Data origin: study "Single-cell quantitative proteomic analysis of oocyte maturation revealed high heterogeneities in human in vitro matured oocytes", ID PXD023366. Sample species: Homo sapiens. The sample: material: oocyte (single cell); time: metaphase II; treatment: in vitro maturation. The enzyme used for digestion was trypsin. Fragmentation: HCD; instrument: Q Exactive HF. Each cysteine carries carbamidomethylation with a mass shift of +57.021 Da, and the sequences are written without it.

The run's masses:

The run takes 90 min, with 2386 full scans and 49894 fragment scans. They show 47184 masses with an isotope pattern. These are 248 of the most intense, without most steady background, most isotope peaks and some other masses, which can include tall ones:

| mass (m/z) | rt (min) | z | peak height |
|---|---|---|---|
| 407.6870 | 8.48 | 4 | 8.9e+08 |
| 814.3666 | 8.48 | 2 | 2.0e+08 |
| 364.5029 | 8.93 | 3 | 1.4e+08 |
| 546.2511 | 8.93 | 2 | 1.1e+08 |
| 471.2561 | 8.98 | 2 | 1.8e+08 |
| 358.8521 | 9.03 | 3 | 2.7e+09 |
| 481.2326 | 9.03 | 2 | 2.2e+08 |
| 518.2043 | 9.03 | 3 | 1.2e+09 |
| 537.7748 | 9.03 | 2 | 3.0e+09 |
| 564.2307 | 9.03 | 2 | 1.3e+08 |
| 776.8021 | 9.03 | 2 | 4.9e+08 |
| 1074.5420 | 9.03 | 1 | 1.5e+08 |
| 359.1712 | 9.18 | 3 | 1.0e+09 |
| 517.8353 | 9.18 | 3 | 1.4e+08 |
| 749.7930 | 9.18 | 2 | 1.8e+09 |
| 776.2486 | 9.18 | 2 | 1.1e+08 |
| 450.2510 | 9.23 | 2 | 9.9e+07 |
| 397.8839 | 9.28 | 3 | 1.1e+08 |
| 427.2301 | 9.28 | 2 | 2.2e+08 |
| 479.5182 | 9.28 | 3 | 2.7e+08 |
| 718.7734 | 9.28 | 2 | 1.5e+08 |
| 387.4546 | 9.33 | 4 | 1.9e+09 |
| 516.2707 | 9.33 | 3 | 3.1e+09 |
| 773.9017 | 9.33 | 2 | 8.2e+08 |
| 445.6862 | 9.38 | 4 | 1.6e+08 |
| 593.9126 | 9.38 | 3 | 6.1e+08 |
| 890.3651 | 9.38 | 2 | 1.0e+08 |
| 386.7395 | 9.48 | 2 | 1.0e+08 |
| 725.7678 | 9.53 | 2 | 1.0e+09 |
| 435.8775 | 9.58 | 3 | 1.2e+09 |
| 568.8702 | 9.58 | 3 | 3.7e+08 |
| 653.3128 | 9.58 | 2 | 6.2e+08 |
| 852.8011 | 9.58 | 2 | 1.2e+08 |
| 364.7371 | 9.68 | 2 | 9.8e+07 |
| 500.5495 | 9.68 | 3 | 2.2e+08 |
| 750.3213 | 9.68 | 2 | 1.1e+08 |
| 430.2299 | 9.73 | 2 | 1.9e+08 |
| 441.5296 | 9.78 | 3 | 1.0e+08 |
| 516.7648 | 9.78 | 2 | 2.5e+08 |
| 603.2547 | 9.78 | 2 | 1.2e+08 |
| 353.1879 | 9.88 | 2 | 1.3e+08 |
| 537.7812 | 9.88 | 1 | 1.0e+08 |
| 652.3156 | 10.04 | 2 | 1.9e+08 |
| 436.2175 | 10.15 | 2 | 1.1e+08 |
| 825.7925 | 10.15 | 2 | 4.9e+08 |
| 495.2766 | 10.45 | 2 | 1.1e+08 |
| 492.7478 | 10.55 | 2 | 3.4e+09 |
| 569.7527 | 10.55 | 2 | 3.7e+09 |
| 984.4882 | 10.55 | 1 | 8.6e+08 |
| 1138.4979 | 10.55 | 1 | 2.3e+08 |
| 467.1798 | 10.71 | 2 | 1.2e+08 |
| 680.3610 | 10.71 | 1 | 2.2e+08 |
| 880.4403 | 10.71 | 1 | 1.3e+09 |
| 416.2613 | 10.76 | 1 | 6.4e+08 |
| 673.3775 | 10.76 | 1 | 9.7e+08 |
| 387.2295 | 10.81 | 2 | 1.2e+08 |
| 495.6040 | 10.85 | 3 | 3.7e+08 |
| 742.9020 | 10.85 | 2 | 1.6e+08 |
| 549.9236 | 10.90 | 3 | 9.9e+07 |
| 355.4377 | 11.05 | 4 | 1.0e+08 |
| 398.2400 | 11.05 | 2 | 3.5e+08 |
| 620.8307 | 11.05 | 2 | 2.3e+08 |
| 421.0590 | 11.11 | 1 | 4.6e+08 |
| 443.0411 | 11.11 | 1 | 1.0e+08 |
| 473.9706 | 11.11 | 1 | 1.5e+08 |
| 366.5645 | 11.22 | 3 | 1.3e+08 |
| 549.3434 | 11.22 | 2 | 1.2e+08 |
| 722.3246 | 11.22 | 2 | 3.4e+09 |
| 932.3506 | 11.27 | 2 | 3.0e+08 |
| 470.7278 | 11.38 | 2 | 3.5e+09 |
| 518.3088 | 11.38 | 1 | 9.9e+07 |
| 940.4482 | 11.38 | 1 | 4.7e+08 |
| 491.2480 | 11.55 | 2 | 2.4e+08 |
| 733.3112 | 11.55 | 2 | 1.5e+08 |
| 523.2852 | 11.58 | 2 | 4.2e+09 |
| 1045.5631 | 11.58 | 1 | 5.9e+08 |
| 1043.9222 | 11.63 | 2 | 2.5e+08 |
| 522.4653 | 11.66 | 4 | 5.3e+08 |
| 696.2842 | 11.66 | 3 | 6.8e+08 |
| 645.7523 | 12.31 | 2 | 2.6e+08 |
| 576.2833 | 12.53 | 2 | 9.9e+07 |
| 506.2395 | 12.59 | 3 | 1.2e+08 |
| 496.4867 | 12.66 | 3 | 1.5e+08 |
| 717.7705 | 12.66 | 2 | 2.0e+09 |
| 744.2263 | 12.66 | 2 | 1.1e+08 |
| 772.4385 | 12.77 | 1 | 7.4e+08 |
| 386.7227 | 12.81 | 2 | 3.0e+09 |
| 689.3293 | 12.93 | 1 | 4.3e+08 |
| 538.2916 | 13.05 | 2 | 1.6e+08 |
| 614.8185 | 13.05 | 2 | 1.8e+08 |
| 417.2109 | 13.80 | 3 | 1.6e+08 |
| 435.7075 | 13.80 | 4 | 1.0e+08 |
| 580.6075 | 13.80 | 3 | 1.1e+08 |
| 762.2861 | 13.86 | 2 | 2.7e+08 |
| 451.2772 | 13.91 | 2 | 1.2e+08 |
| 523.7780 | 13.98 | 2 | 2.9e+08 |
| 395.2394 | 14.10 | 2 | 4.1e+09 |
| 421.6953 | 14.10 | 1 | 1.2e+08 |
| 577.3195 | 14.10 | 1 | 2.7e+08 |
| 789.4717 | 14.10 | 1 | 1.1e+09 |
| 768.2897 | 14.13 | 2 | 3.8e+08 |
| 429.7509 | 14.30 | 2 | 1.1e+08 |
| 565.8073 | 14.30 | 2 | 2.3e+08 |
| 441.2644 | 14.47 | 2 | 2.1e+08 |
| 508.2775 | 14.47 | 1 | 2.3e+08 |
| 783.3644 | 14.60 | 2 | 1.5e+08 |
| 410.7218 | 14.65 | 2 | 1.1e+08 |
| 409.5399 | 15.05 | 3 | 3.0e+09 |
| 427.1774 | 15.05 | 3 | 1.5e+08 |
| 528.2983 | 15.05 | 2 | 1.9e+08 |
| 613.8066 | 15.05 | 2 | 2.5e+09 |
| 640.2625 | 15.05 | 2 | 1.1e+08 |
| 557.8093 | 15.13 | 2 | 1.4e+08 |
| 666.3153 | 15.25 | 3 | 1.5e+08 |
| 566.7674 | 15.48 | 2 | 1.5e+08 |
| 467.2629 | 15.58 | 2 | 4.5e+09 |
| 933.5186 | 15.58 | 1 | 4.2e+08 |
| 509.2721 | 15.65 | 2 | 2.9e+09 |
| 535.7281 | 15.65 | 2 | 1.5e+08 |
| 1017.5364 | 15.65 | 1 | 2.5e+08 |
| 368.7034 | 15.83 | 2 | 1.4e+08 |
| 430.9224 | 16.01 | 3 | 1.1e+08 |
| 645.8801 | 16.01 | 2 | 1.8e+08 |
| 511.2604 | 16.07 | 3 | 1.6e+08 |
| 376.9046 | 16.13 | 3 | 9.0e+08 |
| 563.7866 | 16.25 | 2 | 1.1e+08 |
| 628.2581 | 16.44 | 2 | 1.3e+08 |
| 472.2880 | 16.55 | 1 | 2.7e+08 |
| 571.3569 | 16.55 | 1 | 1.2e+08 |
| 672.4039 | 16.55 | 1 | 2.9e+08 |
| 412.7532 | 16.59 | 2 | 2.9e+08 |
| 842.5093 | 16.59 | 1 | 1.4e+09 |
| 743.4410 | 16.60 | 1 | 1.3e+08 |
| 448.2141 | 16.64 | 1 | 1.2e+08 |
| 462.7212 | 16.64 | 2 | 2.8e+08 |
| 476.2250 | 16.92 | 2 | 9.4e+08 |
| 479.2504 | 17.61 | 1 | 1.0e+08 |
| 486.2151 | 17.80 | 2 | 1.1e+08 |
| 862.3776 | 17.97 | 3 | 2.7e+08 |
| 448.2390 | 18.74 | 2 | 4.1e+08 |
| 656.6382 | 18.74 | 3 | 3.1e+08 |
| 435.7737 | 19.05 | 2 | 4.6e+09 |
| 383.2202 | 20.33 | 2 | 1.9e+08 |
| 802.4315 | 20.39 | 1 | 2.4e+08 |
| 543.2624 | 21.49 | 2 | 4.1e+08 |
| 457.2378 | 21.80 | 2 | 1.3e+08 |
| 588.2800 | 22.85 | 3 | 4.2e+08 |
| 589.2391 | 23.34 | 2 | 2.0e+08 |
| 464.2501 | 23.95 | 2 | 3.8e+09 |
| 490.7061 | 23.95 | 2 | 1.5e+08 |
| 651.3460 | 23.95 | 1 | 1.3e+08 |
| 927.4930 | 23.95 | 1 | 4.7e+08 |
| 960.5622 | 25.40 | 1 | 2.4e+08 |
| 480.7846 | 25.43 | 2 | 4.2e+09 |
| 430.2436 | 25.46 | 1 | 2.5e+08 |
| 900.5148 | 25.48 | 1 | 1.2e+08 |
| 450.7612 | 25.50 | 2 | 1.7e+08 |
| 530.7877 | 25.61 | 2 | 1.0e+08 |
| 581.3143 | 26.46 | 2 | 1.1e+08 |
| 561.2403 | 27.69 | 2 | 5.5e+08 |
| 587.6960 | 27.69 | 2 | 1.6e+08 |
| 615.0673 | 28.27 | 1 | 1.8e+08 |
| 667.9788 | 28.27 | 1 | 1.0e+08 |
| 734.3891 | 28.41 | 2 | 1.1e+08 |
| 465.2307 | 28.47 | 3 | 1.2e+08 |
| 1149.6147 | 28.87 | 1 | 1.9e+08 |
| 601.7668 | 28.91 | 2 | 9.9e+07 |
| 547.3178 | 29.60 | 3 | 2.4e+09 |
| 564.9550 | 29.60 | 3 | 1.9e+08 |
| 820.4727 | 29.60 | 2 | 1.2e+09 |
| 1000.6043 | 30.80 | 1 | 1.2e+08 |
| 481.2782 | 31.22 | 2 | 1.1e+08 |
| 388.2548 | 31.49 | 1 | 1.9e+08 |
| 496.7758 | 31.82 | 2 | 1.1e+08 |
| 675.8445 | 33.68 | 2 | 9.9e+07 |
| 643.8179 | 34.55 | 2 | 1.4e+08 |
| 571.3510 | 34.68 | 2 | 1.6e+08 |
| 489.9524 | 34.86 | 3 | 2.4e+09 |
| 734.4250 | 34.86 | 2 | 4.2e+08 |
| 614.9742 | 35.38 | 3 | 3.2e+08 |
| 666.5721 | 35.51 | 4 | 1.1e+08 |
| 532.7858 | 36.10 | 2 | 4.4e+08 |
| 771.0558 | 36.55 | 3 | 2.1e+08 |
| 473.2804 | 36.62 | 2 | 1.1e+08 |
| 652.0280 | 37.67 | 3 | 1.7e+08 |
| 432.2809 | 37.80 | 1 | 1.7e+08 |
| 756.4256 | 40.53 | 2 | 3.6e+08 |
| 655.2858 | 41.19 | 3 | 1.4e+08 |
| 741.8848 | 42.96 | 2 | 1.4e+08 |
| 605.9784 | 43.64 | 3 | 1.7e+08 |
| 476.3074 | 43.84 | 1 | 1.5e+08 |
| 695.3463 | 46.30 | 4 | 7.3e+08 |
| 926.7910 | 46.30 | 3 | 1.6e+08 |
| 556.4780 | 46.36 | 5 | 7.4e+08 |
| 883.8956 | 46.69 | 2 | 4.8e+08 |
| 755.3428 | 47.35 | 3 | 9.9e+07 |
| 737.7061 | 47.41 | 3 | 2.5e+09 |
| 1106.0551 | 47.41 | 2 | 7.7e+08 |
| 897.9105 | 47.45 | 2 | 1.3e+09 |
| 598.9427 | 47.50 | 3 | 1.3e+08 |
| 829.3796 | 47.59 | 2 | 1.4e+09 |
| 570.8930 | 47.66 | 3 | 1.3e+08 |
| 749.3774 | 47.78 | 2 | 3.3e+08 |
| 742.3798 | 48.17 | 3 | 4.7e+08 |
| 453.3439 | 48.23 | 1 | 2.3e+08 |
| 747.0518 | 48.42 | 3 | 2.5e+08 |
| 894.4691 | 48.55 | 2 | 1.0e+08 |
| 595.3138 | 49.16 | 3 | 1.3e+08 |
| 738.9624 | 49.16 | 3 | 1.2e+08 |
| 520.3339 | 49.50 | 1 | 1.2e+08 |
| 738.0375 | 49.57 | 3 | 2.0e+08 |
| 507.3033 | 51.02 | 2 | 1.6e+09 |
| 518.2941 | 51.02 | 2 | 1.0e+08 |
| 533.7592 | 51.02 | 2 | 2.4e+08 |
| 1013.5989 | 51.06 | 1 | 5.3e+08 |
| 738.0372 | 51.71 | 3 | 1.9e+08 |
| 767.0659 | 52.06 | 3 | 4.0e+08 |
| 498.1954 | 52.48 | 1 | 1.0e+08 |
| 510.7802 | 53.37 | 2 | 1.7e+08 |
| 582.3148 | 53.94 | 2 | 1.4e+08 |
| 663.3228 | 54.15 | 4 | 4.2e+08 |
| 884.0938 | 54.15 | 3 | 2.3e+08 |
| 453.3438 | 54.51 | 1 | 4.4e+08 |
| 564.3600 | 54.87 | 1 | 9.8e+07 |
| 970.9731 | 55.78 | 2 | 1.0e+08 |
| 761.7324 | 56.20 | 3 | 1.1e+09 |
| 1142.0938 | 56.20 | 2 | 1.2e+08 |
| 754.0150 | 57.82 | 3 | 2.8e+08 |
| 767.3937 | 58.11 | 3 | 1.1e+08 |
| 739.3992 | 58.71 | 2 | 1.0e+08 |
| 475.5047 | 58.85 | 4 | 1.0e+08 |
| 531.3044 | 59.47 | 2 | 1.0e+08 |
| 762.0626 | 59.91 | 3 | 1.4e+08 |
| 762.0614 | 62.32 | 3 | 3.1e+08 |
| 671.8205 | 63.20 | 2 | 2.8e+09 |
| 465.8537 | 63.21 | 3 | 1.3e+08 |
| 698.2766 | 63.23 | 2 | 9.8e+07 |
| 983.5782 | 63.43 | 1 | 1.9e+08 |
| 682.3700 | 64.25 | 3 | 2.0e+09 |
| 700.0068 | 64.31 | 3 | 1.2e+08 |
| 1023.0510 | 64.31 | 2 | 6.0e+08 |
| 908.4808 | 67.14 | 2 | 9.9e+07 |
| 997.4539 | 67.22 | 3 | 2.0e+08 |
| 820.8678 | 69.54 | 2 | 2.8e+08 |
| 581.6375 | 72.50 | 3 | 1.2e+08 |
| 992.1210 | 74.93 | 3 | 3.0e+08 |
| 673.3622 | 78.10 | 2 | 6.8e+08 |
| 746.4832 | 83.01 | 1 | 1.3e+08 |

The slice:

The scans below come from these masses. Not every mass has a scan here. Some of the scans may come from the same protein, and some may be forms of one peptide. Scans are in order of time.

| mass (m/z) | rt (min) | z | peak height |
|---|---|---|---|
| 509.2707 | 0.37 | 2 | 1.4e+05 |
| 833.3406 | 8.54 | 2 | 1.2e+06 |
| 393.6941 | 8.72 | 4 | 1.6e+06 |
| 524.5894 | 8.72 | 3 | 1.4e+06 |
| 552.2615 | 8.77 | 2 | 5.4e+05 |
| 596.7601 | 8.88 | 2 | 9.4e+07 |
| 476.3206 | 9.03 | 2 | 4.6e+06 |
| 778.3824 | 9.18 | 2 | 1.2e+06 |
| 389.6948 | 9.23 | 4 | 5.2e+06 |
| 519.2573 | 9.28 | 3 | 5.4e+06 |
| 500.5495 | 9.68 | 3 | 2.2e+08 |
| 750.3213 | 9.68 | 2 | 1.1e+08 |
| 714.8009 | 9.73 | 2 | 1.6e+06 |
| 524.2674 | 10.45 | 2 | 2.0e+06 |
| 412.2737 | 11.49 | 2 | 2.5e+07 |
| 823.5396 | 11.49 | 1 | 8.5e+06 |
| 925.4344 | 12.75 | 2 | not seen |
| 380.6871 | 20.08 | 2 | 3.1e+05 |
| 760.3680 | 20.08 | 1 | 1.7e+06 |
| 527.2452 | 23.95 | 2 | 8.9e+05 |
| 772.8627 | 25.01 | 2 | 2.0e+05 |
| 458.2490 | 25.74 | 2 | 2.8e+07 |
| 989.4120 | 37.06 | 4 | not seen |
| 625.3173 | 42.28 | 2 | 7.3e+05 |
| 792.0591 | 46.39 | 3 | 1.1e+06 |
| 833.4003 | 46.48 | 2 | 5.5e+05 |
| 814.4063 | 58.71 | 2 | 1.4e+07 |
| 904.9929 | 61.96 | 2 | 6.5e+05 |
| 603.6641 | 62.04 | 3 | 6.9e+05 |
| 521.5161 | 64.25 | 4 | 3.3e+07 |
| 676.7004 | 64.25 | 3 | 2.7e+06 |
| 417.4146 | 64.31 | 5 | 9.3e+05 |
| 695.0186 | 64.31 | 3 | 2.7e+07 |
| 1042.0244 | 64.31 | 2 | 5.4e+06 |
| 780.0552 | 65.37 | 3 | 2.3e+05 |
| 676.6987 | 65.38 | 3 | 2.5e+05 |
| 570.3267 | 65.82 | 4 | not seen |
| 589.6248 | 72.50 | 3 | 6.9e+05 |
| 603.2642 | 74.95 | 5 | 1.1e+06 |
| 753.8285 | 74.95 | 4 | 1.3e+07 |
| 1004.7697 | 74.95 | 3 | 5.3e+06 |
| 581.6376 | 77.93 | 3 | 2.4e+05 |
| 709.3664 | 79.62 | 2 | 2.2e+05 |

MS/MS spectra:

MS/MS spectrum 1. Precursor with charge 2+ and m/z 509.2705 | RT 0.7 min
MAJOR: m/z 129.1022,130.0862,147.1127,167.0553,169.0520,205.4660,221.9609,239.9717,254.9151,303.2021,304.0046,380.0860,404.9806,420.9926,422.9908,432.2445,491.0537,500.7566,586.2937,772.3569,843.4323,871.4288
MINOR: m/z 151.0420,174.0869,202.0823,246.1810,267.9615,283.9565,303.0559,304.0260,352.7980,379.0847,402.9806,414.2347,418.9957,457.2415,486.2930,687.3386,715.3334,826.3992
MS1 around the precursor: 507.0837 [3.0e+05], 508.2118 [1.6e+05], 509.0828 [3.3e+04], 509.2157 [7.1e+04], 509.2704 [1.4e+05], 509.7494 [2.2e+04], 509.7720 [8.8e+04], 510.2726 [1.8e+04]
Identified fragments:
147.1127  y1
246.1810  y2
303.2021  y3
432.2445  y4
202.0823  b2
586.2937  b5
715.3334  b6
772.3569  b7
871.4288  b8
129.1022  y1-H2O
130.0862  y1-NH3
414.2347  y4-H2O
174.0869  a2
687.3386  a6
843.4323  a8
500.7566  p-NH3²⁺
Interpretation: NSLRDEGVK [0.99]

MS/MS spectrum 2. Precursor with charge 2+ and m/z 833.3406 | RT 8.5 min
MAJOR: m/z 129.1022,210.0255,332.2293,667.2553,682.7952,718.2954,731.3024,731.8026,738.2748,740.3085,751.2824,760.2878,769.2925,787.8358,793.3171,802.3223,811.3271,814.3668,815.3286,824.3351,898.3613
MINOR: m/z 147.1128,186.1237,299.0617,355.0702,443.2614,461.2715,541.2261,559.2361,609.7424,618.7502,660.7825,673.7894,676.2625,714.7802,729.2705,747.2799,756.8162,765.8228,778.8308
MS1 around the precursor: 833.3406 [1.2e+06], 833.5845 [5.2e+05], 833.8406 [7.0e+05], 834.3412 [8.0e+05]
Identified fragments:
147.1128  y1
332.2293  y3
461.2715  y4
618.7502  y10²⁺
682.7952  y11²⁺
740.3085  y12²⁺
760.2878  b13²⁺
129.1022  y1-H2O
443.2614  y4-H2O
609.7424  y10-H2O²⁺
673.7894  y11-H2O²⁺
731.3024  y12-H2O²⁺
731.8026  y12-NH3²⁺
751.2824  b13-H2O²⁺
824.3351  p-H2O²⁺
186.1237  int. GK
Interpretation: ADDKETCFAEEGKK plus a calcium ion in place of two protons (+37.947 Da), site not determined [0.40]

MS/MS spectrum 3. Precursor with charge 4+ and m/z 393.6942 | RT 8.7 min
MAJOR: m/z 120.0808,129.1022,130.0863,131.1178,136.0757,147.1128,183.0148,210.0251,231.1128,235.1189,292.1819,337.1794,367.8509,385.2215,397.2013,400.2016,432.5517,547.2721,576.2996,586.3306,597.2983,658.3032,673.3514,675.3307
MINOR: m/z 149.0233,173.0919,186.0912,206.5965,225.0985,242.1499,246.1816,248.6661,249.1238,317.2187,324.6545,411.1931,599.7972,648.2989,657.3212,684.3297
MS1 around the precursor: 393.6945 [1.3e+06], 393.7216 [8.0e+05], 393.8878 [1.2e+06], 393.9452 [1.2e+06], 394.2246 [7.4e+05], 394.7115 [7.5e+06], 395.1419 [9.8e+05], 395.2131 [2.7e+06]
Identified fragments:
147.1128  y1
648.2989  y5
324.6545  y5²⁺
367.8509  y9³⁺
599.7972  y10²⁺
400.2016  y10³⁺
432.5517  y11³⁺
129.1022  y1-H2O
130.0863  y1-NH3
249.1238  a2
120.0808  Imm-F
Interpretation: EFPPHSTKPQEM[Oxidation]K [0.90]

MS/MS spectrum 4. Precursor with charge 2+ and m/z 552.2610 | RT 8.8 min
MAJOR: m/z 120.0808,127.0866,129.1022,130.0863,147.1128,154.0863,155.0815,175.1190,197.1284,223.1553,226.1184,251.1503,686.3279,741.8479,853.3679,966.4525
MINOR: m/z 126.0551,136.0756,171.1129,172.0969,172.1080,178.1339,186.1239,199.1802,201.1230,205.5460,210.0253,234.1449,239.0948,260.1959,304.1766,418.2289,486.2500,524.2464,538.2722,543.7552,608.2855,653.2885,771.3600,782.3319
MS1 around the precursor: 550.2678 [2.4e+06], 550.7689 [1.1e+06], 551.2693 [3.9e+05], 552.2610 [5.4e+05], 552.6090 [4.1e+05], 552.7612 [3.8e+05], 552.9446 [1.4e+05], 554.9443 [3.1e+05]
Identified fragments:
175.1190  y1
524.2464  y4
653.2885  y5
782.3319  y6
853.3679  y7
966.4525  y8
251.1503  b2
226.1184  b4²⁺
304.1766  b3-H2O
223.1553  a2
136.0756  Imm-Y
Interpretation: HLAEEYGER [0.99]

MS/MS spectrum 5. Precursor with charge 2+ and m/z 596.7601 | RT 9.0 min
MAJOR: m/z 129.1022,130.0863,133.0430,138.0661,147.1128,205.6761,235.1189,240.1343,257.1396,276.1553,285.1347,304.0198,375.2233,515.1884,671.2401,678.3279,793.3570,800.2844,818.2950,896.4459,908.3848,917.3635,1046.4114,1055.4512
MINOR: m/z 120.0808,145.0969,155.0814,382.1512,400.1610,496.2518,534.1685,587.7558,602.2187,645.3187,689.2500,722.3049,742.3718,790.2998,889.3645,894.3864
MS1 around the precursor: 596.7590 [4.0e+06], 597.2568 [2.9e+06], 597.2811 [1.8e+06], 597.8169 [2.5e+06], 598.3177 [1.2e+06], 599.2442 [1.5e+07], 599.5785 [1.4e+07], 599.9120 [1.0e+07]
Identified fragments:
147.1128  y1
276.1553  y2
375.2233  y3
678.3279  y6
793.3570  y7
908.3848  y8
1055.4512  y9
285.1347  b2
400.1610  b3
515.1884  b4
602.2187  b5
689.2500  b6
818.2950  b7
917.3635  b8
1046.4114  b9
129.1022  y1-H2O
130.0863  y1-NH3
382.1512  b3-H2O
671.2401  b6-H2O
800.2844  b7-H2O
257.1396  a2
790.2998  a7
889.3645  a8
587.7558  p-H2O²⁺
120.0808  Imm-F
Interpretation: HFDDSSEVEK [0.99]

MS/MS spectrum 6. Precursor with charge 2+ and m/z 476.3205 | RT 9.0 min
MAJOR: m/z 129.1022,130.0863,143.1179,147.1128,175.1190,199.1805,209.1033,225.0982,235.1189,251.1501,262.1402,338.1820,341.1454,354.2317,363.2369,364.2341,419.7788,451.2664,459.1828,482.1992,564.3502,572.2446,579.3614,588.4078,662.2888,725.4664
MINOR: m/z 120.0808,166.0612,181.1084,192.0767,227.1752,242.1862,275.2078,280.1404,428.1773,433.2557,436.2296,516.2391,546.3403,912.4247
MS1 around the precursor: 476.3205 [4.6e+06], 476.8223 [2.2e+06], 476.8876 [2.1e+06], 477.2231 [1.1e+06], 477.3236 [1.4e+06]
Identified fragments:
147.1128  y1
275.2078  y2
588.4078  y5
725.4664  y6
363.2369  y6²⁺
419.7788  y7²⁺
227.1752  b2
364.2341  b3
451.2664  b4
564.3502  b5
129.1022  y1-H2O
130.0863  y1-NH3
354.2317  y6-H2O²⁺
433.2557  b4-H2O
546.3403  b5-H2O
199.1805  a2
225.0982  int. HS
242.1862  int. LK
251.1501  int. LH
338.1820  int. LHS
Interpretation: ILHSLLKK [0.95]

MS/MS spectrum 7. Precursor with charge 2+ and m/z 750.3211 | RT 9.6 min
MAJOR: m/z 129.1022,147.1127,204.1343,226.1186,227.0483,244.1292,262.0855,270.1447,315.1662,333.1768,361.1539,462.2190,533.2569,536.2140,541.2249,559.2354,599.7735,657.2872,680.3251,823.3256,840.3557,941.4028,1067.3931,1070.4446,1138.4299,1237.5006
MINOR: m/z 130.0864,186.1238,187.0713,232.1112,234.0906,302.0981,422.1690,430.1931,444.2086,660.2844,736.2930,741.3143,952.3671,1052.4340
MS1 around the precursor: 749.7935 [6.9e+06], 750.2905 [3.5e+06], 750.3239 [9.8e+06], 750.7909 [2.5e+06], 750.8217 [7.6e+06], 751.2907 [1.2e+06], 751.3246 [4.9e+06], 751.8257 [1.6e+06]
Identified fragments:
147.1127  y1
204.1343  y2
333.1768  y3
462.2190  y4
533.2569  y5
680.3251  y6
840.3557  y7
941.4028  y8
1070.4446  y9
599.7735  y10²⁺
657.2872  y11²⁺
187.0713  b2
302.0981  b3
430.1931  b4
559.2354  b5
660.2844  b6
129.1022  y1-H2O
130.0864  y1-NH3
186.1238  y2-H2O
315.1662  y3-H2O
444.2086  y4-H2O
823.3256  y7-NH3
1052.4340  y9-H2O
541.2249  b5-H2O
741.3143  p-H2O²⁺
234.0906  int. TC-CO
244.1292  int. DK
262.0855  int. TC
Interpretation: ADDKETCFAEEGK [0.99]

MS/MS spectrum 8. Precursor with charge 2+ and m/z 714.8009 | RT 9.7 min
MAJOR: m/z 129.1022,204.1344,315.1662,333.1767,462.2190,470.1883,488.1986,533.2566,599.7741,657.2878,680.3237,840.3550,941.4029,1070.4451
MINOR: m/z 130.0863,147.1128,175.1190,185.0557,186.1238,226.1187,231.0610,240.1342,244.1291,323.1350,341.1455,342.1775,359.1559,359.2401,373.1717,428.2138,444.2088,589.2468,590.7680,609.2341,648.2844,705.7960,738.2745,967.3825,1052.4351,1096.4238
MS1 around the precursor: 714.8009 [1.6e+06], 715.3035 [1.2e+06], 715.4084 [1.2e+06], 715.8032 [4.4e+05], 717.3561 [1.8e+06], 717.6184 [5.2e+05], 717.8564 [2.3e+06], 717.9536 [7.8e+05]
Relative to scan 7, the neutral mass is about 71.04 Da lighter. The peaks in common include that scan's y4, y5, y6, y7, y8, y9, y10²⁺ and y11²⁺. Moved by the same mass: that scan's b3 to 231.0610 (b2 here), b4 to 359.1559 (b3 here), b5 to 488.1986 (b4 here), b6 to 589.2468 (b5 here).
Identified fragments:
147.1128  y1
204.1344  y2
333.1767  y3
462.2190  y4
533.2566  y5
680.3237  y6
840.3550  y7
941.4029  y8
1070.4451  y9
599.7741  y10²⁺
657.2878  y11²⁺
231.0610  b2
359.1559  b3
488.1986  b4
589.2468  b5
967.3825  b8
1096.4238  b9
129.1022  y1-H2O
130.0863  y1-NH3
186.1238  y2-H2O
315.1662  y3-H2O
444.2088  y4-H2O
1052.4351  y9-H2O
590.7680  y10-H2O²⁺
648.2844  y11-H2O²⁺
341.1455  b3-H2O
470.1883  b4-H2O
705.7960  p-H2O²⁺
244.1291  int. DK
373.1717  int. DKE
Interpretation: DDKETCFAEEGK [0.99]

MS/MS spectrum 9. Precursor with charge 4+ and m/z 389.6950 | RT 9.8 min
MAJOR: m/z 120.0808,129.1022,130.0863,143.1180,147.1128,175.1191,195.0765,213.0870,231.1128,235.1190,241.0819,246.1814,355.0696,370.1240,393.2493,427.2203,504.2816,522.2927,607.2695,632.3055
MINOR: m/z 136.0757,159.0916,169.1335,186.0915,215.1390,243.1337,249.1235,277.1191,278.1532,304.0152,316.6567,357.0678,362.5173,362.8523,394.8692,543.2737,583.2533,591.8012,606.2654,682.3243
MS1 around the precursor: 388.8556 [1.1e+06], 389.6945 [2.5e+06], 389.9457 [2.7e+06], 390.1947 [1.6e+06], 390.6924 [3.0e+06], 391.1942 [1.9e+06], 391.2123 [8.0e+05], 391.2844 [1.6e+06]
Compared with scan 3, the neutral mass is about 16.00 Da lighter. Shared peaks include scan 3's y1. Shifted by that mass, divided by the ion's charge: that scan's y5 to 632.3055, y5²⁺ to 316.6567, y9³⁺ to 362.5173, y10²⁺ to 591.8012, y10³⁺ to 394.8692.
Identified fragments:
147.1128  y1
278.1532  y2
632.3055  y5
316.6567  y5²⁺
543.2737  y9²⁺
362.5173  y9³⁺
591.8012  y10²⁺
394.8692  y10³⁺
427.2203  y11³⁺
277.1191  b2
129.1022  y1-H2O
130.0863  y1-NH3
249.1235  a2
120.0808  Imm-F
362.8523  y9³⁺ M+1
Interpretation: EFPPHSTKPQEMK [0.99]

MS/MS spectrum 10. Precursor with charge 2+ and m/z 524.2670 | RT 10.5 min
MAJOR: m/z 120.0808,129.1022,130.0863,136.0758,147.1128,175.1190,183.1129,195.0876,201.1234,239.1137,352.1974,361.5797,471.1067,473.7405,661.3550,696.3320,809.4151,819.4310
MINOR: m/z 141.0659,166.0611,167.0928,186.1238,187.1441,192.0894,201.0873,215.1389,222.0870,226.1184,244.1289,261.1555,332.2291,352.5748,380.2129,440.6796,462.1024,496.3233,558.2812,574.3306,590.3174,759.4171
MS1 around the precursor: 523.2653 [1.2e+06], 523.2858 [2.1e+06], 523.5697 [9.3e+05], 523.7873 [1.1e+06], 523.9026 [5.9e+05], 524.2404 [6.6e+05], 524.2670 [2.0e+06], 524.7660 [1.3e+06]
Identified fragments:
147.1128  y1
261.1555  y2
696.3320  y6
809.4151  y7
473.7405  y8²⁺
239.1137  b2
352.1974  b3
129.1022  y1-H2O
130.0863  y1-NH3
244.1289  y2-NH3
120.0808  Imm-F
Interpretation: THLNFSSNK [0.99]

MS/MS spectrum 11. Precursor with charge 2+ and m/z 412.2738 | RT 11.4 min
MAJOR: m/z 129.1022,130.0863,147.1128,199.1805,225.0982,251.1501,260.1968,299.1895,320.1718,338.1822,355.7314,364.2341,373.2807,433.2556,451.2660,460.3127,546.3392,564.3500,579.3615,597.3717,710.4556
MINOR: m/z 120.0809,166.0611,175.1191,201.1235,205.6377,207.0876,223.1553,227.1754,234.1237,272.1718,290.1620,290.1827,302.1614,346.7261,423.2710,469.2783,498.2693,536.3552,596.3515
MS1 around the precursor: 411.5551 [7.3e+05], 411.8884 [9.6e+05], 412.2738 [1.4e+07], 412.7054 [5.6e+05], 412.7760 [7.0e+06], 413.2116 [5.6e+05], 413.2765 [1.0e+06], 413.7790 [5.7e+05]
Compared with scan 6, the neutral mass is about 128.09 Da lighter. Shared peaks include scan 6's b2, b3, b4, b5 and y1. Shifted by that mass, divided by the ion's charge: that scan's y5 to 460.3127 (y4 here), y6 to 597.3717 (y5 here), y6²⁺ to 299.1895 (y5²⁺ here), y7²⁺ to 355.7314 (y6²⁺ here).
Identified fragments:
147.1128  y1
260.1968  y2
373.2807  y3
460.3127  y4
597.3717  y5
299.1895  y5²⁺
710.4556  y6
355.7314  y6²⁺
227.1754  b2
364.2341  b3
451.2660  b4
564.3500  b5
129.1022  y1-H2O
130.0863  y1-NH3
579.3615  y5-H2O
290.1827  y5-H2O²⁺
346.7261  y6-H2O²⁺
433.2556  b4-H2O
546.3392  b5-H2O
199.1805  a2
423.2710  a4
536.3552  a5
201.1235  int. SL
207.0876  int. HS-H2O
223.1553  int. LH-CO
225.0982  int. HS
251.1501  int. LH
320.1718  int. LHS-H2O
338.1822  int. LHS
Interpretation: ILHSLLK [0.95]

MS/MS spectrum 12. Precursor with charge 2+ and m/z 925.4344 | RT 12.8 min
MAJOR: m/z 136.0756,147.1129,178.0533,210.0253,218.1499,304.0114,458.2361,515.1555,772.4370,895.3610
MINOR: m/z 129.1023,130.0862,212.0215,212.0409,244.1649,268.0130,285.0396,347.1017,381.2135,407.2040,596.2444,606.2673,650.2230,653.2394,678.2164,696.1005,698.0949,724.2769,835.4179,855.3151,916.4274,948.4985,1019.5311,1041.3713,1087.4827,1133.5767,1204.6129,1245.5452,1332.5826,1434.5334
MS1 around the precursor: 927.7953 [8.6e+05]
Identified fragments:
147.1129  y1
835.4179  y7
948.4985  y8
1019.5311  y9
1133.5767  y10
1204.6129  y11
347.1017  b3
129.1023  y1-H2O
130.0862  y1-NH3
515.1555  b5-H2O
916.4274  p-H2O²⁺
Interpretation: EGCGELANALSHNHNVK [0.90]

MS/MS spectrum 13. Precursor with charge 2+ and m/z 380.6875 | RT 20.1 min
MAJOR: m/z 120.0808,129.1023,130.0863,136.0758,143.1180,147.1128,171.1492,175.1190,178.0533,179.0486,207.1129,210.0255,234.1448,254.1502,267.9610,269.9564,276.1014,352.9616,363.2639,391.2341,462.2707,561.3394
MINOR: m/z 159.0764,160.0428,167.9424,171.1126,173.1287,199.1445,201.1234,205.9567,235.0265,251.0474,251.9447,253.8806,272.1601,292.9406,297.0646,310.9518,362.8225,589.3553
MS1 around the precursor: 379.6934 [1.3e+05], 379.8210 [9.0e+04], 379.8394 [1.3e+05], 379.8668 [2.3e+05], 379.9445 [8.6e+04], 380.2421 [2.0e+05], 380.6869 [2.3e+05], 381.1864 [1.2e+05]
Identified fragments:
179.0486  y1
276.1014  y2
159.0764  b2
272.1601  b3
254.1502  b3-H2O
Interpretation: ASLVNPC [0.90]

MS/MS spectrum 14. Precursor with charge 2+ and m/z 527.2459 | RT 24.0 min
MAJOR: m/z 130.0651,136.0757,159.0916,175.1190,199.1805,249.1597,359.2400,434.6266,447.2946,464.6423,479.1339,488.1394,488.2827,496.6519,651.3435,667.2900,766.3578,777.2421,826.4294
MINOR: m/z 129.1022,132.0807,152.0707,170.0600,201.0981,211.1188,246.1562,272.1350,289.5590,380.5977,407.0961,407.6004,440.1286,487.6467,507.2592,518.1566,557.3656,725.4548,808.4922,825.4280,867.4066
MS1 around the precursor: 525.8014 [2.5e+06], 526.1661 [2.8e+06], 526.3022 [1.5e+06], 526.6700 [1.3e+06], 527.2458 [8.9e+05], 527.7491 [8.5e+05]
Identified fragments:
507.2592  y4
667.2900  y5
766.3578  y6
867.4066  y7
129.1022  y1-H2O
159.0916  Imm-W
Interpretation: WTVCSCLK [0.90]

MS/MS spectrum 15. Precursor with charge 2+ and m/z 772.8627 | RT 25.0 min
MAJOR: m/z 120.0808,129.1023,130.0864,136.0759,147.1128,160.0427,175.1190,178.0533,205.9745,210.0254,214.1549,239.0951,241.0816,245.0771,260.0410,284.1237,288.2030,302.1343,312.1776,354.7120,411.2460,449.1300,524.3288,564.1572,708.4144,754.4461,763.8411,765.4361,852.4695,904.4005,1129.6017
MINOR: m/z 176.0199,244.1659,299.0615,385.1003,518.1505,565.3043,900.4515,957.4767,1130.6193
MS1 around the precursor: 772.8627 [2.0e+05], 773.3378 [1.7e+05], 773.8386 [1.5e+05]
Identified fragments:
147.1128  y1
900.4515  y8
957.4767  y9
129.1023  y1-H2O
130.0864  y1-NH3
214.1549  a2
Interpretation: QLGCEGPGQGEVWK [0.60]

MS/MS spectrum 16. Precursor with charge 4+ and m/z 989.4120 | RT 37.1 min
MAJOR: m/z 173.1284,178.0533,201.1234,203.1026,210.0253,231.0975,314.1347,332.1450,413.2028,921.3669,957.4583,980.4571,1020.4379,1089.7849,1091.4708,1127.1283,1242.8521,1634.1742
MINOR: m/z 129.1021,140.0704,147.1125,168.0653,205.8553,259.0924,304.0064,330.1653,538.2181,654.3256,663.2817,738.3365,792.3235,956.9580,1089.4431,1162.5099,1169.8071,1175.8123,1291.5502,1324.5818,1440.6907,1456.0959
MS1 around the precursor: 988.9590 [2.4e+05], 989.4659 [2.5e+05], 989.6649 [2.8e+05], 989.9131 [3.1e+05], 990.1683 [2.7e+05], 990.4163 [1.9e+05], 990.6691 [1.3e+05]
Identified fragments: no ion series assigned
Interpretation: no peptide assigned

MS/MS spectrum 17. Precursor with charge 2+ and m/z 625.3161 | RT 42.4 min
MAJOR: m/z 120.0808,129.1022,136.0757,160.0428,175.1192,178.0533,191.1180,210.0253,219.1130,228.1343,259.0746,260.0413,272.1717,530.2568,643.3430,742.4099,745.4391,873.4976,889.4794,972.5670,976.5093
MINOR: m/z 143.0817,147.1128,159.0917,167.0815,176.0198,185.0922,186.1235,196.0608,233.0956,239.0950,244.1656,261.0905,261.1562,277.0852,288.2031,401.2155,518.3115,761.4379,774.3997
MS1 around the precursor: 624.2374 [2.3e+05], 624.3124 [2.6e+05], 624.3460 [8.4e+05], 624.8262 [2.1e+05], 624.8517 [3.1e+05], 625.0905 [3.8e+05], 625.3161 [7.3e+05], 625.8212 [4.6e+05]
Identified fragments:
175.1192  y1
272.1717  y2
401.2155  y3
530.2568  y4
643.3430  y5
742.4099  y6
889.4794  y7
976.5093  y8
143.0817  b2
120.0808  Imm-F
Interpretation: AAMSFVLEEPR [0.99]

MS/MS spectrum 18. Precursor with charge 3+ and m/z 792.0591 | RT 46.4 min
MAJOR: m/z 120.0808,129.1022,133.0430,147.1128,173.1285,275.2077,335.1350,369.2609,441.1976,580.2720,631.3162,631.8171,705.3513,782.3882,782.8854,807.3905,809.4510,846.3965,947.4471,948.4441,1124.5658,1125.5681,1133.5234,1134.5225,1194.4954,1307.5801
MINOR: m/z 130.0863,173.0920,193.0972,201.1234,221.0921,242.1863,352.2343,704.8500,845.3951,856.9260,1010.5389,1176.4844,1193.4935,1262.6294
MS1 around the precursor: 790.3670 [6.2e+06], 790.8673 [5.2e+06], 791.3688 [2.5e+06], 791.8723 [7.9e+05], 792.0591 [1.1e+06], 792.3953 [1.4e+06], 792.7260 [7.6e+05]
Identified fragments:
147.1128  y1
807.3905  y14²⁺
856.9260  y15²⁺
201.1234  b2
129.1022  y1-H2O
130.0863  y1-NH3
173.1285  a2
133.0430  Imm-C(cam)
Interpretation: SICSTLVTNENLHELDLSNSK [0.60]

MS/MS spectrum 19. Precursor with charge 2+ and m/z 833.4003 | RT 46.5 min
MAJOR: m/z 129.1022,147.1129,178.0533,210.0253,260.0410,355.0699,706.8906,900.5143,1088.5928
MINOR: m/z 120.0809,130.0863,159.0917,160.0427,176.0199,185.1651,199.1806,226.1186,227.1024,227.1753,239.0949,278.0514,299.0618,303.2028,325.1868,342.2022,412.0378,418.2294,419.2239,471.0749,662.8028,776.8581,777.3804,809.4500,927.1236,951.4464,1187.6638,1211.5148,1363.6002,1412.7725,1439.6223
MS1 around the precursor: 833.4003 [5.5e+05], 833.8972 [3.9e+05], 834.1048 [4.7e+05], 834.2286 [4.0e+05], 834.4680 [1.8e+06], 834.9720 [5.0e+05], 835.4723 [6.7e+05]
Identified fragments:
147.1129  y1
303.2028  y3
418.2294  y4
1211.5148  y11
662.8028  y12²⁺
1439.6223  y13
776.8581  y14²⁺
227.1753  b2
342.2022  b3
1363.6002  b12
129.1022  y1-H2O
130.0863  y1-NH3
199.1806  a2
Interpretation: ILDLGENDLQDDGVK plus a sodium ion in place of a proton (+21.982 Da), site not determined [0.90]

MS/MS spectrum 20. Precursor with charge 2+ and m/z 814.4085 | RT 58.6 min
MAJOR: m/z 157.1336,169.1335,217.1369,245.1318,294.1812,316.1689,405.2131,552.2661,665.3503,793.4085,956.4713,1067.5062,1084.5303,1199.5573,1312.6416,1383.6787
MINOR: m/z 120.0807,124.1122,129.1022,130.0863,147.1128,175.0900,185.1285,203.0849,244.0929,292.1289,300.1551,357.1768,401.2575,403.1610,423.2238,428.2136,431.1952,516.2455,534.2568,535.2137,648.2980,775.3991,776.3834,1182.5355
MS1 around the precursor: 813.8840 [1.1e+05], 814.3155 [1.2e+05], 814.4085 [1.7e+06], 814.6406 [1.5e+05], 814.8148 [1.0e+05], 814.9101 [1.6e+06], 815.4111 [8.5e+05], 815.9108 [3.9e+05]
Identified fragments:
147.1128  y1
294.1812  y2
423.2238  y3
552.2661  y4
665.3503  y5
793.4085  y6
956.4713  y7
1084.5303  y8
1199.5573  y9
1312.6416  y10
1383.6787  y11
245.1318  b2
316.1689  b3
129.1022  y1-H2O
130.0863  y1-NH3
405.2131  y3-H2O
534.2568  y4-H2O
775.3991  y6-H2O
776.3834  y6-NH3
1067.5062  y8-NH3
1182.5355  y9-NH3
217.1369  a2
157.1336  int. AL-CO
175.0900  int. MA-CO
185.1285  int. AL
203.0849  int. MA
244.0929  int. DQ
292.1289  int. QY
300.1551  int. ALD
357.1768  int. LDQ
428.2136  int. ALDQ
431.1952  int. MALD
535.2137  int. DQYQ
120.0807  Imm-F
Interpretation: LMALDQYQLEEFK [0.99]

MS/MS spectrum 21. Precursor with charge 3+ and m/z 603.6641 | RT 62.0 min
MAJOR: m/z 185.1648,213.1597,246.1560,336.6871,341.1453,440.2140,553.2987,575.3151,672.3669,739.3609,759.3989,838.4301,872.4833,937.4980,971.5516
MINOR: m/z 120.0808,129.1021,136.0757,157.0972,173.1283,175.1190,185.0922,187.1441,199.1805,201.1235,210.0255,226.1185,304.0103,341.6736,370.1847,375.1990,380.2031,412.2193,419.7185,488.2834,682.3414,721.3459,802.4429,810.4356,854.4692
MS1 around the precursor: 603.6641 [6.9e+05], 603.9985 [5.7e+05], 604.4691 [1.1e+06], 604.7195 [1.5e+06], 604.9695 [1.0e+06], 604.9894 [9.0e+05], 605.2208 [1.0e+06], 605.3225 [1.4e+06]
Identified fragments:
175.1190  y1
246.1560  y2
375.1990  y3
488.2834  y4
575.3151  y5
672.3669  y6
336.6871  y6²⁺
759.3989  y7
380.2031  y7²⁺
872.4833  y8
971.5516  y9
226.1185  b2
341.1453  b3
440.2140  b4
553.2987  b5
682.3414  b6
739.3609  b7
838.4301  b8
937.4980  b9
854.4692  y8-H2O
721.3459  b7-H2O
412.2193  a4
810.4356  a8
129.1021  int. GV-CO
157.0972  int. GV
173.1283  int. LS-CO
185.0922  int. SP
185.1648  int. VL-CO
201.1235  int. LS
213.1597  int. VL
Interpretation: PQDVLEGVVLSPSLEAR [0.99]

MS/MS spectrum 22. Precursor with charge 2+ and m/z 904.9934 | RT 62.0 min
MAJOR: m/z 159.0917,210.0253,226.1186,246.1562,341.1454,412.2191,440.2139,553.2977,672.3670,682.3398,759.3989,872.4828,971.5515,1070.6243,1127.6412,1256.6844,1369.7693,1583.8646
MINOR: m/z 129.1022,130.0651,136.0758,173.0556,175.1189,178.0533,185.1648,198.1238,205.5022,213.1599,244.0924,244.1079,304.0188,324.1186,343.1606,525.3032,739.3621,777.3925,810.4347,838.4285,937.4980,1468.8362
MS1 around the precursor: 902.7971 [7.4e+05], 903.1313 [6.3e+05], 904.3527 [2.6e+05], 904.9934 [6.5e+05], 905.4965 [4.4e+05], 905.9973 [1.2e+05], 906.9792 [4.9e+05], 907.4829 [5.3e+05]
The same neutral mass as scan 21, in a different charge state and at about the same time. Recurring here: that scan's b8, b9, y1, y2, y6, y7, y8 and y9.
Identified fragments:
175.1189  y1
246.1562  y2
672.3670  y6
759.3989  y7
872.4828  y8
971.5515  y9
1070.6243  y10
1127.6412  y11
1256.6844  y12
1369.7693  y13
1468.8362  y14
1583.8646  y15
226.1186  b2
341.1454  b3
440.2139  b4
553.2977  b5
682.3398  b6
739.3621  b7
838.4285  b8
937.4980  b9
324.1186  b3-NH3
198.1238  a2
412.2191  a4
525.3032  a5
810.4347  a8
185.1648  int. VL-CO
213.1599  int. VL
244.0924  int. QD
343.1606  int. QDV
Interpretation: PQDVLEGVVLSPSLEAR [0.99]

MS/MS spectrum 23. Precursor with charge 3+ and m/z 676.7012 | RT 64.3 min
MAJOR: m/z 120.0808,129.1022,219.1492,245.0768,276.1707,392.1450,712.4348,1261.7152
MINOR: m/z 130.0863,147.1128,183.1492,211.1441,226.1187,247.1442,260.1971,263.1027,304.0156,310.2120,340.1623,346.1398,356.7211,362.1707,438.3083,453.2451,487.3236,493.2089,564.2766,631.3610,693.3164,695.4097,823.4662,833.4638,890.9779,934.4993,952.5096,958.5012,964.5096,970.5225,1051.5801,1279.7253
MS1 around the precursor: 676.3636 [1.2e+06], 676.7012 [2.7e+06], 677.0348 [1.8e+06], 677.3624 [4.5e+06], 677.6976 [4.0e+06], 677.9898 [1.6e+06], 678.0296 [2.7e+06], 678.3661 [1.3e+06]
Identified fragments: no ion series assigned
Interpretation: not identified

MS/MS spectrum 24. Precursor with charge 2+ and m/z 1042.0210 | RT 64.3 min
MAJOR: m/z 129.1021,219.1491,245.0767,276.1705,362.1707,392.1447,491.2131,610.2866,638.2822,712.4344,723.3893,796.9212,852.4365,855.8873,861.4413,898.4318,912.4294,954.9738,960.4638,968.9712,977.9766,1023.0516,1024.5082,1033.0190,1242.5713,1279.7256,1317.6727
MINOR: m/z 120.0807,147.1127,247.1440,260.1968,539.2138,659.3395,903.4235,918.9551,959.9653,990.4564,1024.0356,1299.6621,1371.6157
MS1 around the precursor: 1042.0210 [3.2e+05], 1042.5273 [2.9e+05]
Identified fragments:
147.1127  y1
260.1968  y2
712.4344  y6
1317.6727  y11
659.3395  y11²⁺
723.3893  y12²⁺
796.9212  y13²⁺
861.4413  y14²⁺
918.9551  y15²⁺
247.1440  b2
362.1707  b3
491.2131  b4
638.2822  b5
1242.5713  b10
1371.6157  b11
855.8873  b14²⁺
912.4294  b15²⁺
968.9712  b16²⁺
129.1021  y1-H2O
990.4564  y8-H2O
1299.6621  y11-H2O
852.4365  y14-H2O²⁺
903.4235  b15-H2O²⁺
959.9653  b16-H2O²⁺
960.4638  b16-NH3²⁺
219.1491  a2
610.2866  a5
1033.0190  p-H2O²⁺
245.0767  int. DE
276.1705  int. FK
392.1447  int. FDE
539.2138  int. FDEF
120.0807  Imm-F
Interpretation: VFDEFKPLVEEPQNLIK + a calcium ion in place of two protons (+37.947 Da) (site open) [0.90]

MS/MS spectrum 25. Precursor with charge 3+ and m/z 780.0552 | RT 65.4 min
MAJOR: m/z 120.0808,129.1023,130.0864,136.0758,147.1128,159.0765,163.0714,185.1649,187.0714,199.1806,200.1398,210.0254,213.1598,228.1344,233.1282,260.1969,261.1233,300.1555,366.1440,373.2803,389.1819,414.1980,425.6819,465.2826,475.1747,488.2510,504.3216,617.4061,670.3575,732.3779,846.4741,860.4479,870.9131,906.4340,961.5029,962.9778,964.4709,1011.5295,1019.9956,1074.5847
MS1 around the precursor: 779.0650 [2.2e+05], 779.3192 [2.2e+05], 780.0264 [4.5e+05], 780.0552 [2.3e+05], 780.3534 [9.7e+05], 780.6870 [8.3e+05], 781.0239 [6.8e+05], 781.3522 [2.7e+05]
Identified fragments:
147.1128  y1
860.4479  y7
1074.5847  y9
870.9131  y14²⁺
906.4340  y15²⁺
962.9778  y16²⁺
1019.9956  y17²⁺
187.0714  b2
300.1555  b3
414.1980  b4
129.1023  y1-H2O
130.0864  y1-NH3
159.0765  a2
Interpretation: DALNLAQMQEQTLQLEQQSK with a sodium ion in place of a proton (+21.982 Da); the site is not settled [0.40]

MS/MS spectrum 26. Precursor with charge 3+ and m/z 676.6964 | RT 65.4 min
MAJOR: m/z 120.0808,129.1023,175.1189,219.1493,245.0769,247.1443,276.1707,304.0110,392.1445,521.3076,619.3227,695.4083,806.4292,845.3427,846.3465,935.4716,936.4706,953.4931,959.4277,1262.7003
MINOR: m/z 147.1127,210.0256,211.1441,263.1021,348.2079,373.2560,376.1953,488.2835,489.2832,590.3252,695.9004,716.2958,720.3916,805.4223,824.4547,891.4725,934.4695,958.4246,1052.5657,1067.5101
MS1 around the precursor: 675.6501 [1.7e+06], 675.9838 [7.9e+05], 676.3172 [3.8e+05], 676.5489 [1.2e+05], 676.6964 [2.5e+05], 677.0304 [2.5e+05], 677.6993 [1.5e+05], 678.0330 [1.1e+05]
Identified fragments:
147.1127  y1
695.4083  y6
348.2079  y6²⁺
824.4547  y7
953.4931  y8
1052.5657  y9
1262.7003  y11
695.9004  y12²⁺
891.4725  y15²⁺
247.1443  b2
129.1023  y1-H2O
936.4706  y8-NH3
219.1493  a2
211.1441  int. PL
245.0769  int. DE
263.1021  int. FD
276.1707  int. FK
392.1445  int. FDE
120.0808  Imm-F
Interpretation: VFDEFKPLVEEPQN[Ammonia-loss]LIK [0.45] or VFDEFKPLVEEPQ[Ammonia-loss]NLIK [0.25]

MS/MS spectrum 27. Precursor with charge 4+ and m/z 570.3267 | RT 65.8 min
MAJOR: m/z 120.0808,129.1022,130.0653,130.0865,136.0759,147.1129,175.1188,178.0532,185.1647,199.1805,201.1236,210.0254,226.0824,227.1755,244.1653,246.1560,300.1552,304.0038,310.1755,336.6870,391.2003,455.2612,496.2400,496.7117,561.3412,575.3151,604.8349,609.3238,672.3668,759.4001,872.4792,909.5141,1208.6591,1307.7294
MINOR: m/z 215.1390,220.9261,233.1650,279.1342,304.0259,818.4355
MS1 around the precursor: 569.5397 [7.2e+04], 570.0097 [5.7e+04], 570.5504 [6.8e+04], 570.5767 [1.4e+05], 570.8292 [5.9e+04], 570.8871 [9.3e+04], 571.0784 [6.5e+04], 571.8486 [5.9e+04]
Against scan 22, this peptide measures about 469.31 Da heavier. The peaks in common include that scan's y1, y2, y6, y7 and y8. Shifted by that mass: scan 22's b4 to 909.5141 (b8 here), b7 to 1208.6591 (b11 here), b8 to 1307.7294 (b12 here).
Identified fragments:
175.1188  y1
246.1560  y2
575.3151  y5
672.3668  y6
336.6870  y6²⁺
759.4001  y7
872.4792  y8
227.1755  b2
909.5141  b8
455.2612  b8²⁺
1208.6591  b11
604.8349  b11²⁺
1307.7294  b12
199.1805  a2
201.1236  int. LS
300.1552  int. LEG
Interpretation: LLSRPQDVLEGVVLSPSLEAR [0.99]

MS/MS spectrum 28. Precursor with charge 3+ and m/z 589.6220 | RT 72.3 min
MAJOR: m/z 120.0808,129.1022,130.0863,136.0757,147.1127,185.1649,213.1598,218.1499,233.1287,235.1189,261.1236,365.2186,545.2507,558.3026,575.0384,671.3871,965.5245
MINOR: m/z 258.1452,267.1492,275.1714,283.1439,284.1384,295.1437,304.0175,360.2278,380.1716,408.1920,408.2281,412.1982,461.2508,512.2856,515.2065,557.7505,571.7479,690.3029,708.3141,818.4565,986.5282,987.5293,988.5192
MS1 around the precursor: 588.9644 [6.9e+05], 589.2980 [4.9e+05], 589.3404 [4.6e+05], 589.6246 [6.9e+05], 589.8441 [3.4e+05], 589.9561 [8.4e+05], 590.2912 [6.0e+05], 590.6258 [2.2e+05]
Identified fragments:
147.1127  y1
218.1499  y2
365.2186  y3
512.2856  y4
235.1189  b2
545.2507  b4
708.3141  b5
515.2065  b8²⁺
571.7479  b9²⁺
129.1022  y1-H2O
130.0863  y1-NH3
380.1716  b3-H2O
690.3029  b5-H2O
233.1287  int. PY-CO
261.1236  int. PY
267.1492  int. FF-CO
295.1437  int. FF
408.1920  int. PYF
408.2281  int. LFF
120.0808  Imm-F
136.0757  Imm-Y
Interpretation: HPYFYAPELLFFAK + an aluminium ion in place of three protons (+23.958 Da) (site open) [0.90]

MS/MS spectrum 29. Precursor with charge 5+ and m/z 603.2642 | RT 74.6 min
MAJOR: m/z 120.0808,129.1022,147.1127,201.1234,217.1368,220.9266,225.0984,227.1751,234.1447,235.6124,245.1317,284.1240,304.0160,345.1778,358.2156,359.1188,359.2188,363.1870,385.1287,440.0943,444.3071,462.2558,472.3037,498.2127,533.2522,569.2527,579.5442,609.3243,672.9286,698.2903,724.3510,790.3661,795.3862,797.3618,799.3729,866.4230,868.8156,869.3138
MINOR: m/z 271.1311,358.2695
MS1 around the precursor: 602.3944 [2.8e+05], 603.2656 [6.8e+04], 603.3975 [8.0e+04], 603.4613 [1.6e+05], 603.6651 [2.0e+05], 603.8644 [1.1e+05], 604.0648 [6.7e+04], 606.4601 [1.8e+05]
Identified fragments:
147.1127  y1
234.1447  y2
363.1870  y3
462.2558  y4
609.3243  y5
724.3510  y6
795.3862  y7
866.4230  y8
225.0984  b2
385.1287  b3
498.2127  b4
569.2527  b5
698.2903  b6
797.3618  b7
868.8156  b15²⁺
129.1022  y1-H2O
345.1778  y3-H2O
201.1234  int. SL
284.1240  int. PAD
359.1188  int. NDE
120.0808  Imm-F
869.3138  b15²⁺ M+1
Interpretation: SHCIAEVENDEMPADLPSLAADFVESK and a calcium ion in place of two protons (+37.947 Da), position not fixed by the fragments [0.90]

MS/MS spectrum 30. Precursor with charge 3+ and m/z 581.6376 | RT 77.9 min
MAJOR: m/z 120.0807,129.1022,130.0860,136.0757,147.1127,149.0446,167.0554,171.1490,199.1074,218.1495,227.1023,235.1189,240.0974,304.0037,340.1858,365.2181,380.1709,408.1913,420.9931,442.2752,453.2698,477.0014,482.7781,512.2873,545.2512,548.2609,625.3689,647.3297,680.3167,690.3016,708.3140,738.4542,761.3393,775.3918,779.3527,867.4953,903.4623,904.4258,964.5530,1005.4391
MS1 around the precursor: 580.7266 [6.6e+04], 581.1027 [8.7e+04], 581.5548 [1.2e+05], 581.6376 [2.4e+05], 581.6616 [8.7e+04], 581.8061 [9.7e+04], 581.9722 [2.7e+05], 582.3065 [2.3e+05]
Against scan 28, the neutral mass is about 23.95 Da lighter. Shared peaks include scan 28's b2, b4, b5, y1, y2, y3 and y4.
Identified fragments:
147.1127  y1
218.1495  y2
365.2181  y3
512.2873  y4
625.3689  y5
738.4542  y6
867.4953  y7
964.5530  y8
482.7781  y8²⁺
235.1189  b2
545.2512  b4
708.3140  b5
779.3527  b6
1005.4391  b8
129.1022  y1-H2O
130.0860  y1-NH3
380.1709  b3-H2O
690.3016  b5-H2O
761.3393  b6-H2O
680.3167  a5
199.1074  int. PE-CO
227.1023  int. PE
340.1858  int. PEL
408.1913  int. PYF
453.2698  int. PELL
120.0807  Imm-F
136.0757  Imm-Y
Interpretation: HPYFYAPELLFFAK [0.99]

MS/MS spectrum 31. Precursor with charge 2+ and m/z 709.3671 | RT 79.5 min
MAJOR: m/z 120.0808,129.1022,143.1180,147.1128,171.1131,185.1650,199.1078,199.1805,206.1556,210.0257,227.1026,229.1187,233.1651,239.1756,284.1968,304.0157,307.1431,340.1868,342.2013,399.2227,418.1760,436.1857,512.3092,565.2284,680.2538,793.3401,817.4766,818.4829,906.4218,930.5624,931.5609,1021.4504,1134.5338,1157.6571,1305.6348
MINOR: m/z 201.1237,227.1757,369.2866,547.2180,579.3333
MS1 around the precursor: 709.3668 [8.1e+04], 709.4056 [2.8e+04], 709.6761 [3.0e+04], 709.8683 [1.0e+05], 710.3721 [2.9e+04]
Identified fragments:
147.1128  y1
307.1431  y2
436.1857  y3
565.2284  y4
680.2538  y5
793.3401  y6
906.4218  y7
1021.4504  y8
1134.5338  y9
171.1131  b2
284.1968  b3
512.3092  b5
129.1022  y1-H2O
418.1760  y3-H2O
547.2180  y4-H2O
143.1180  a2
199.1805  int. IL-CO
201.1237  int. LD-CO
227.1757  int. IL
229.1187  int. LD
342.2013  int. ILD
399.2227  int. GILD
Interpretation: LGILDLLDEECK [0.99]

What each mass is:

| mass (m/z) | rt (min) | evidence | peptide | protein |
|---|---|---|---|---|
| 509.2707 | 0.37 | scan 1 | NSLRDEGVK | NLRP13 |
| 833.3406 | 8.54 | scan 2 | ADDKETCFAEEGKK, carrying a calcium ion in place of two protons (+37.947 Da) at an undetermined site (only a guess) | ALB, if the peptide is right |
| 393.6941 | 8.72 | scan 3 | EFPPHSTKPQEM[Oxidation]K | NLRP13 |
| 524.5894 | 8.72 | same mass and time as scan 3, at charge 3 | EFPPHSTKPQEM[Oxidation]K | NLRP13 |
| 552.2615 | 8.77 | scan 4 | HLAEEYGER | WDR44 |
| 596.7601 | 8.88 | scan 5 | HFDDSSEVEK | NLRP13 |
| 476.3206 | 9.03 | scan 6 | ILHSLLKK | NLRP13 (or a close relative) |
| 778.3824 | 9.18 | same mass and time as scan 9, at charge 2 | EFPPHSTKPQEMK | NLRP13 |
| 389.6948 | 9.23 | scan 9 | EFPPHSTKPQEMK | NLRP13 |
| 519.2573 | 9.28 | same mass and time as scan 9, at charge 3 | EFPPHSTKPQEMK | NLRP13 |
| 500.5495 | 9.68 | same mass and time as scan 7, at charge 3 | ADDKETCFAEEGK | ALB |
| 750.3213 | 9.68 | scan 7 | ADDKETCFAEEGK | ALB |
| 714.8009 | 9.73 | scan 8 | DDKETCFAEEGK | ALB |
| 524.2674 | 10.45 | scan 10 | THLNFSSNK | NLRP13 |
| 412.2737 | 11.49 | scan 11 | ILHSLLK | NLRP13 (or a close relative) |
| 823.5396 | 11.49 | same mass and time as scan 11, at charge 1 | ILHSLLK | NLRP13 (or a close relative) |
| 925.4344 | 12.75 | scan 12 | EGCGELANALSHNHNVK | NLRP13 |
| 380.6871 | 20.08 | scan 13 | ASLVNPC | NLRP13 |
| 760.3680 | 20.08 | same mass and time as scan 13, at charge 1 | ASLVNPC | NLRP13 |
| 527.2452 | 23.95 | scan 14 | WTVCSCLK | NLRP13 |
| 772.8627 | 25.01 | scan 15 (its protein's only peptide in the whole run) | QLGCEGPGQGEVWK (uncertain) | ALS2, if the peptide is right (rests on one peptide) |
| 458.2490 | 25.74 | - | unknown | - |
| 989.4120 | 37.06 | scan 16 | unknown | - |
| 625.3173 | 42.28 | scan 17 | AAMSFVLEEPR | NLRP13 |
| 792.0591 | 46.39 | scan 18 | SICSTLVTNENLHELDLSNSK (uncertain) | NLRP13, if the peptide is right |
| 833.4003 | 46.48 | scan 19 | ILDLGENDLQDDGVK with a sodium ion in place of a proton (+21.982 Da); the site is not settled | NLRP13 |
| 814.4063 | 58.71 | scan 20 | LMALDQYQLEEFK | NLRP13 |
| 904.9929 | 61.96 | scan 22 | PQDVLEGVVLSPSLEAR | ATAD3C (or a close relative) |
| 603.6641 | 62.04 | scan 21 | PQDVLEGVVLSPSLEAR | ATAD3C (or a close relative) |
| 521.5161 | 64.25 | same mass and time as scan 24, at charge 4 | VFDEFKPLVEEPQNLIK and a calcium ion in place of two protons (+37.947 Da), position not fixed by the fragments | ALB |
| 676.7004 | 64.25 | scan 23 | unknown | - |
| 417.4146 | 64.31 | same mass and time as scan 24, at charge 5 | VFDEFKPLVEEPQNLIK with a calcium ion in place of two protons (+37.947 Da); the site is not settled | ALB |
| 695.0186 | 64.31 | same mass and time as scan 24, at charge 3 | VFDEFKPLVEEPQNLIK with a calcium ion in place of two protons (+37.947 Da) (unlocalised) | ALB |
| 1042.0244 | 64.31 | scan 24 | VFDEFKPLVEEPQNLIK + a calcium ion in place of two protons (+37.947 Da) (site open) | ALB |
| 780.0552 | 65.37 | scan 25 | DALNLAQMQEQTLQLEQQSK + a sodium ion in place of a proton (+21.982 Da) (site open) (only a guess) | ATAD3C (or a close relative), if the peptide is right |
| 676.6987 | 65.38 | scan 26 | VFDEFKPLVEEPQN[Ammonia-loss]LIK (only a guess) | ALB, if the peptide is right |
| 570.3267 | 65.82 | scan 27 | LLSRPQDVLEGVVLSPSLEAR | ATAD3C (or a close relative) |
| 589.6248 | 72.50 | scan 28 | HPYFYAPELLFFAK and an aluminium ion in place of three protons (+23.958 Da), position not fixed by the fragments | ALB |
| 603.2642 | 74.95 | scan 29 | SHCIAEVENDEMPADLPSLAADFVESK with a calcium ion in place of two protons (+37.947 Da); the site is not settled | ALB |
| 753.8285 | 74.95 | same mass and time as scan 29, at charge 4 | SHCIAEVENDEMPADLPSLAADFVESK plus a calcium ion in place of two protons (+37.947 Da), site not determined | ALB |
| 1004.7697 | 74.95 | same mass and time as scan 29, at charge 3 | SHCIAEVENDEMPADLPSLAADFVESK plus a calcium ion in place of two protons (+37.947 Da), site not determined | ALB |
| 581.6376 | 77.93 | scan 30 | HPYFYAPELLFFAK | ALB |
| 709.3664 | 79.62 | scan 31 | LGILDLLDEECK | MYO5A (or a close relative) |

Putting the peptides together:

- Scans 1, 3, 5, 6, 9, 10, 11, 12, 13, 14, 17, 19 and 20: 12 peptides of NACHT, LRR and PYD domains-containing protein 13 (NLRP13, Q86W25). These scans cover residues 21-33, 344-351, 373-379, 398-407, 429-436, 544-567, 785-793, 905-913 and 939-970 of its 1043 residues. 2 of the peptides could also come from a close relative. Scan 18 may belong here too.
- Scans 7, 8, 24, 28, 29 and 30: 5 peptides of Albumin (ALB, P02768). These scans cover residues 170-183, 311-337, 397-413 and 585-597 of its 609 residues. Scans 2 and 26 may belong here too.
- Scans 21, 22 and 27: 2 peptides of ATPase family AAA domain-containing protein 3C (ATAD3C, Q5T2N8). These scans cover residues 132-152 of its 411 residues. Each could also come from a close relative. Scan 25 may belong here too.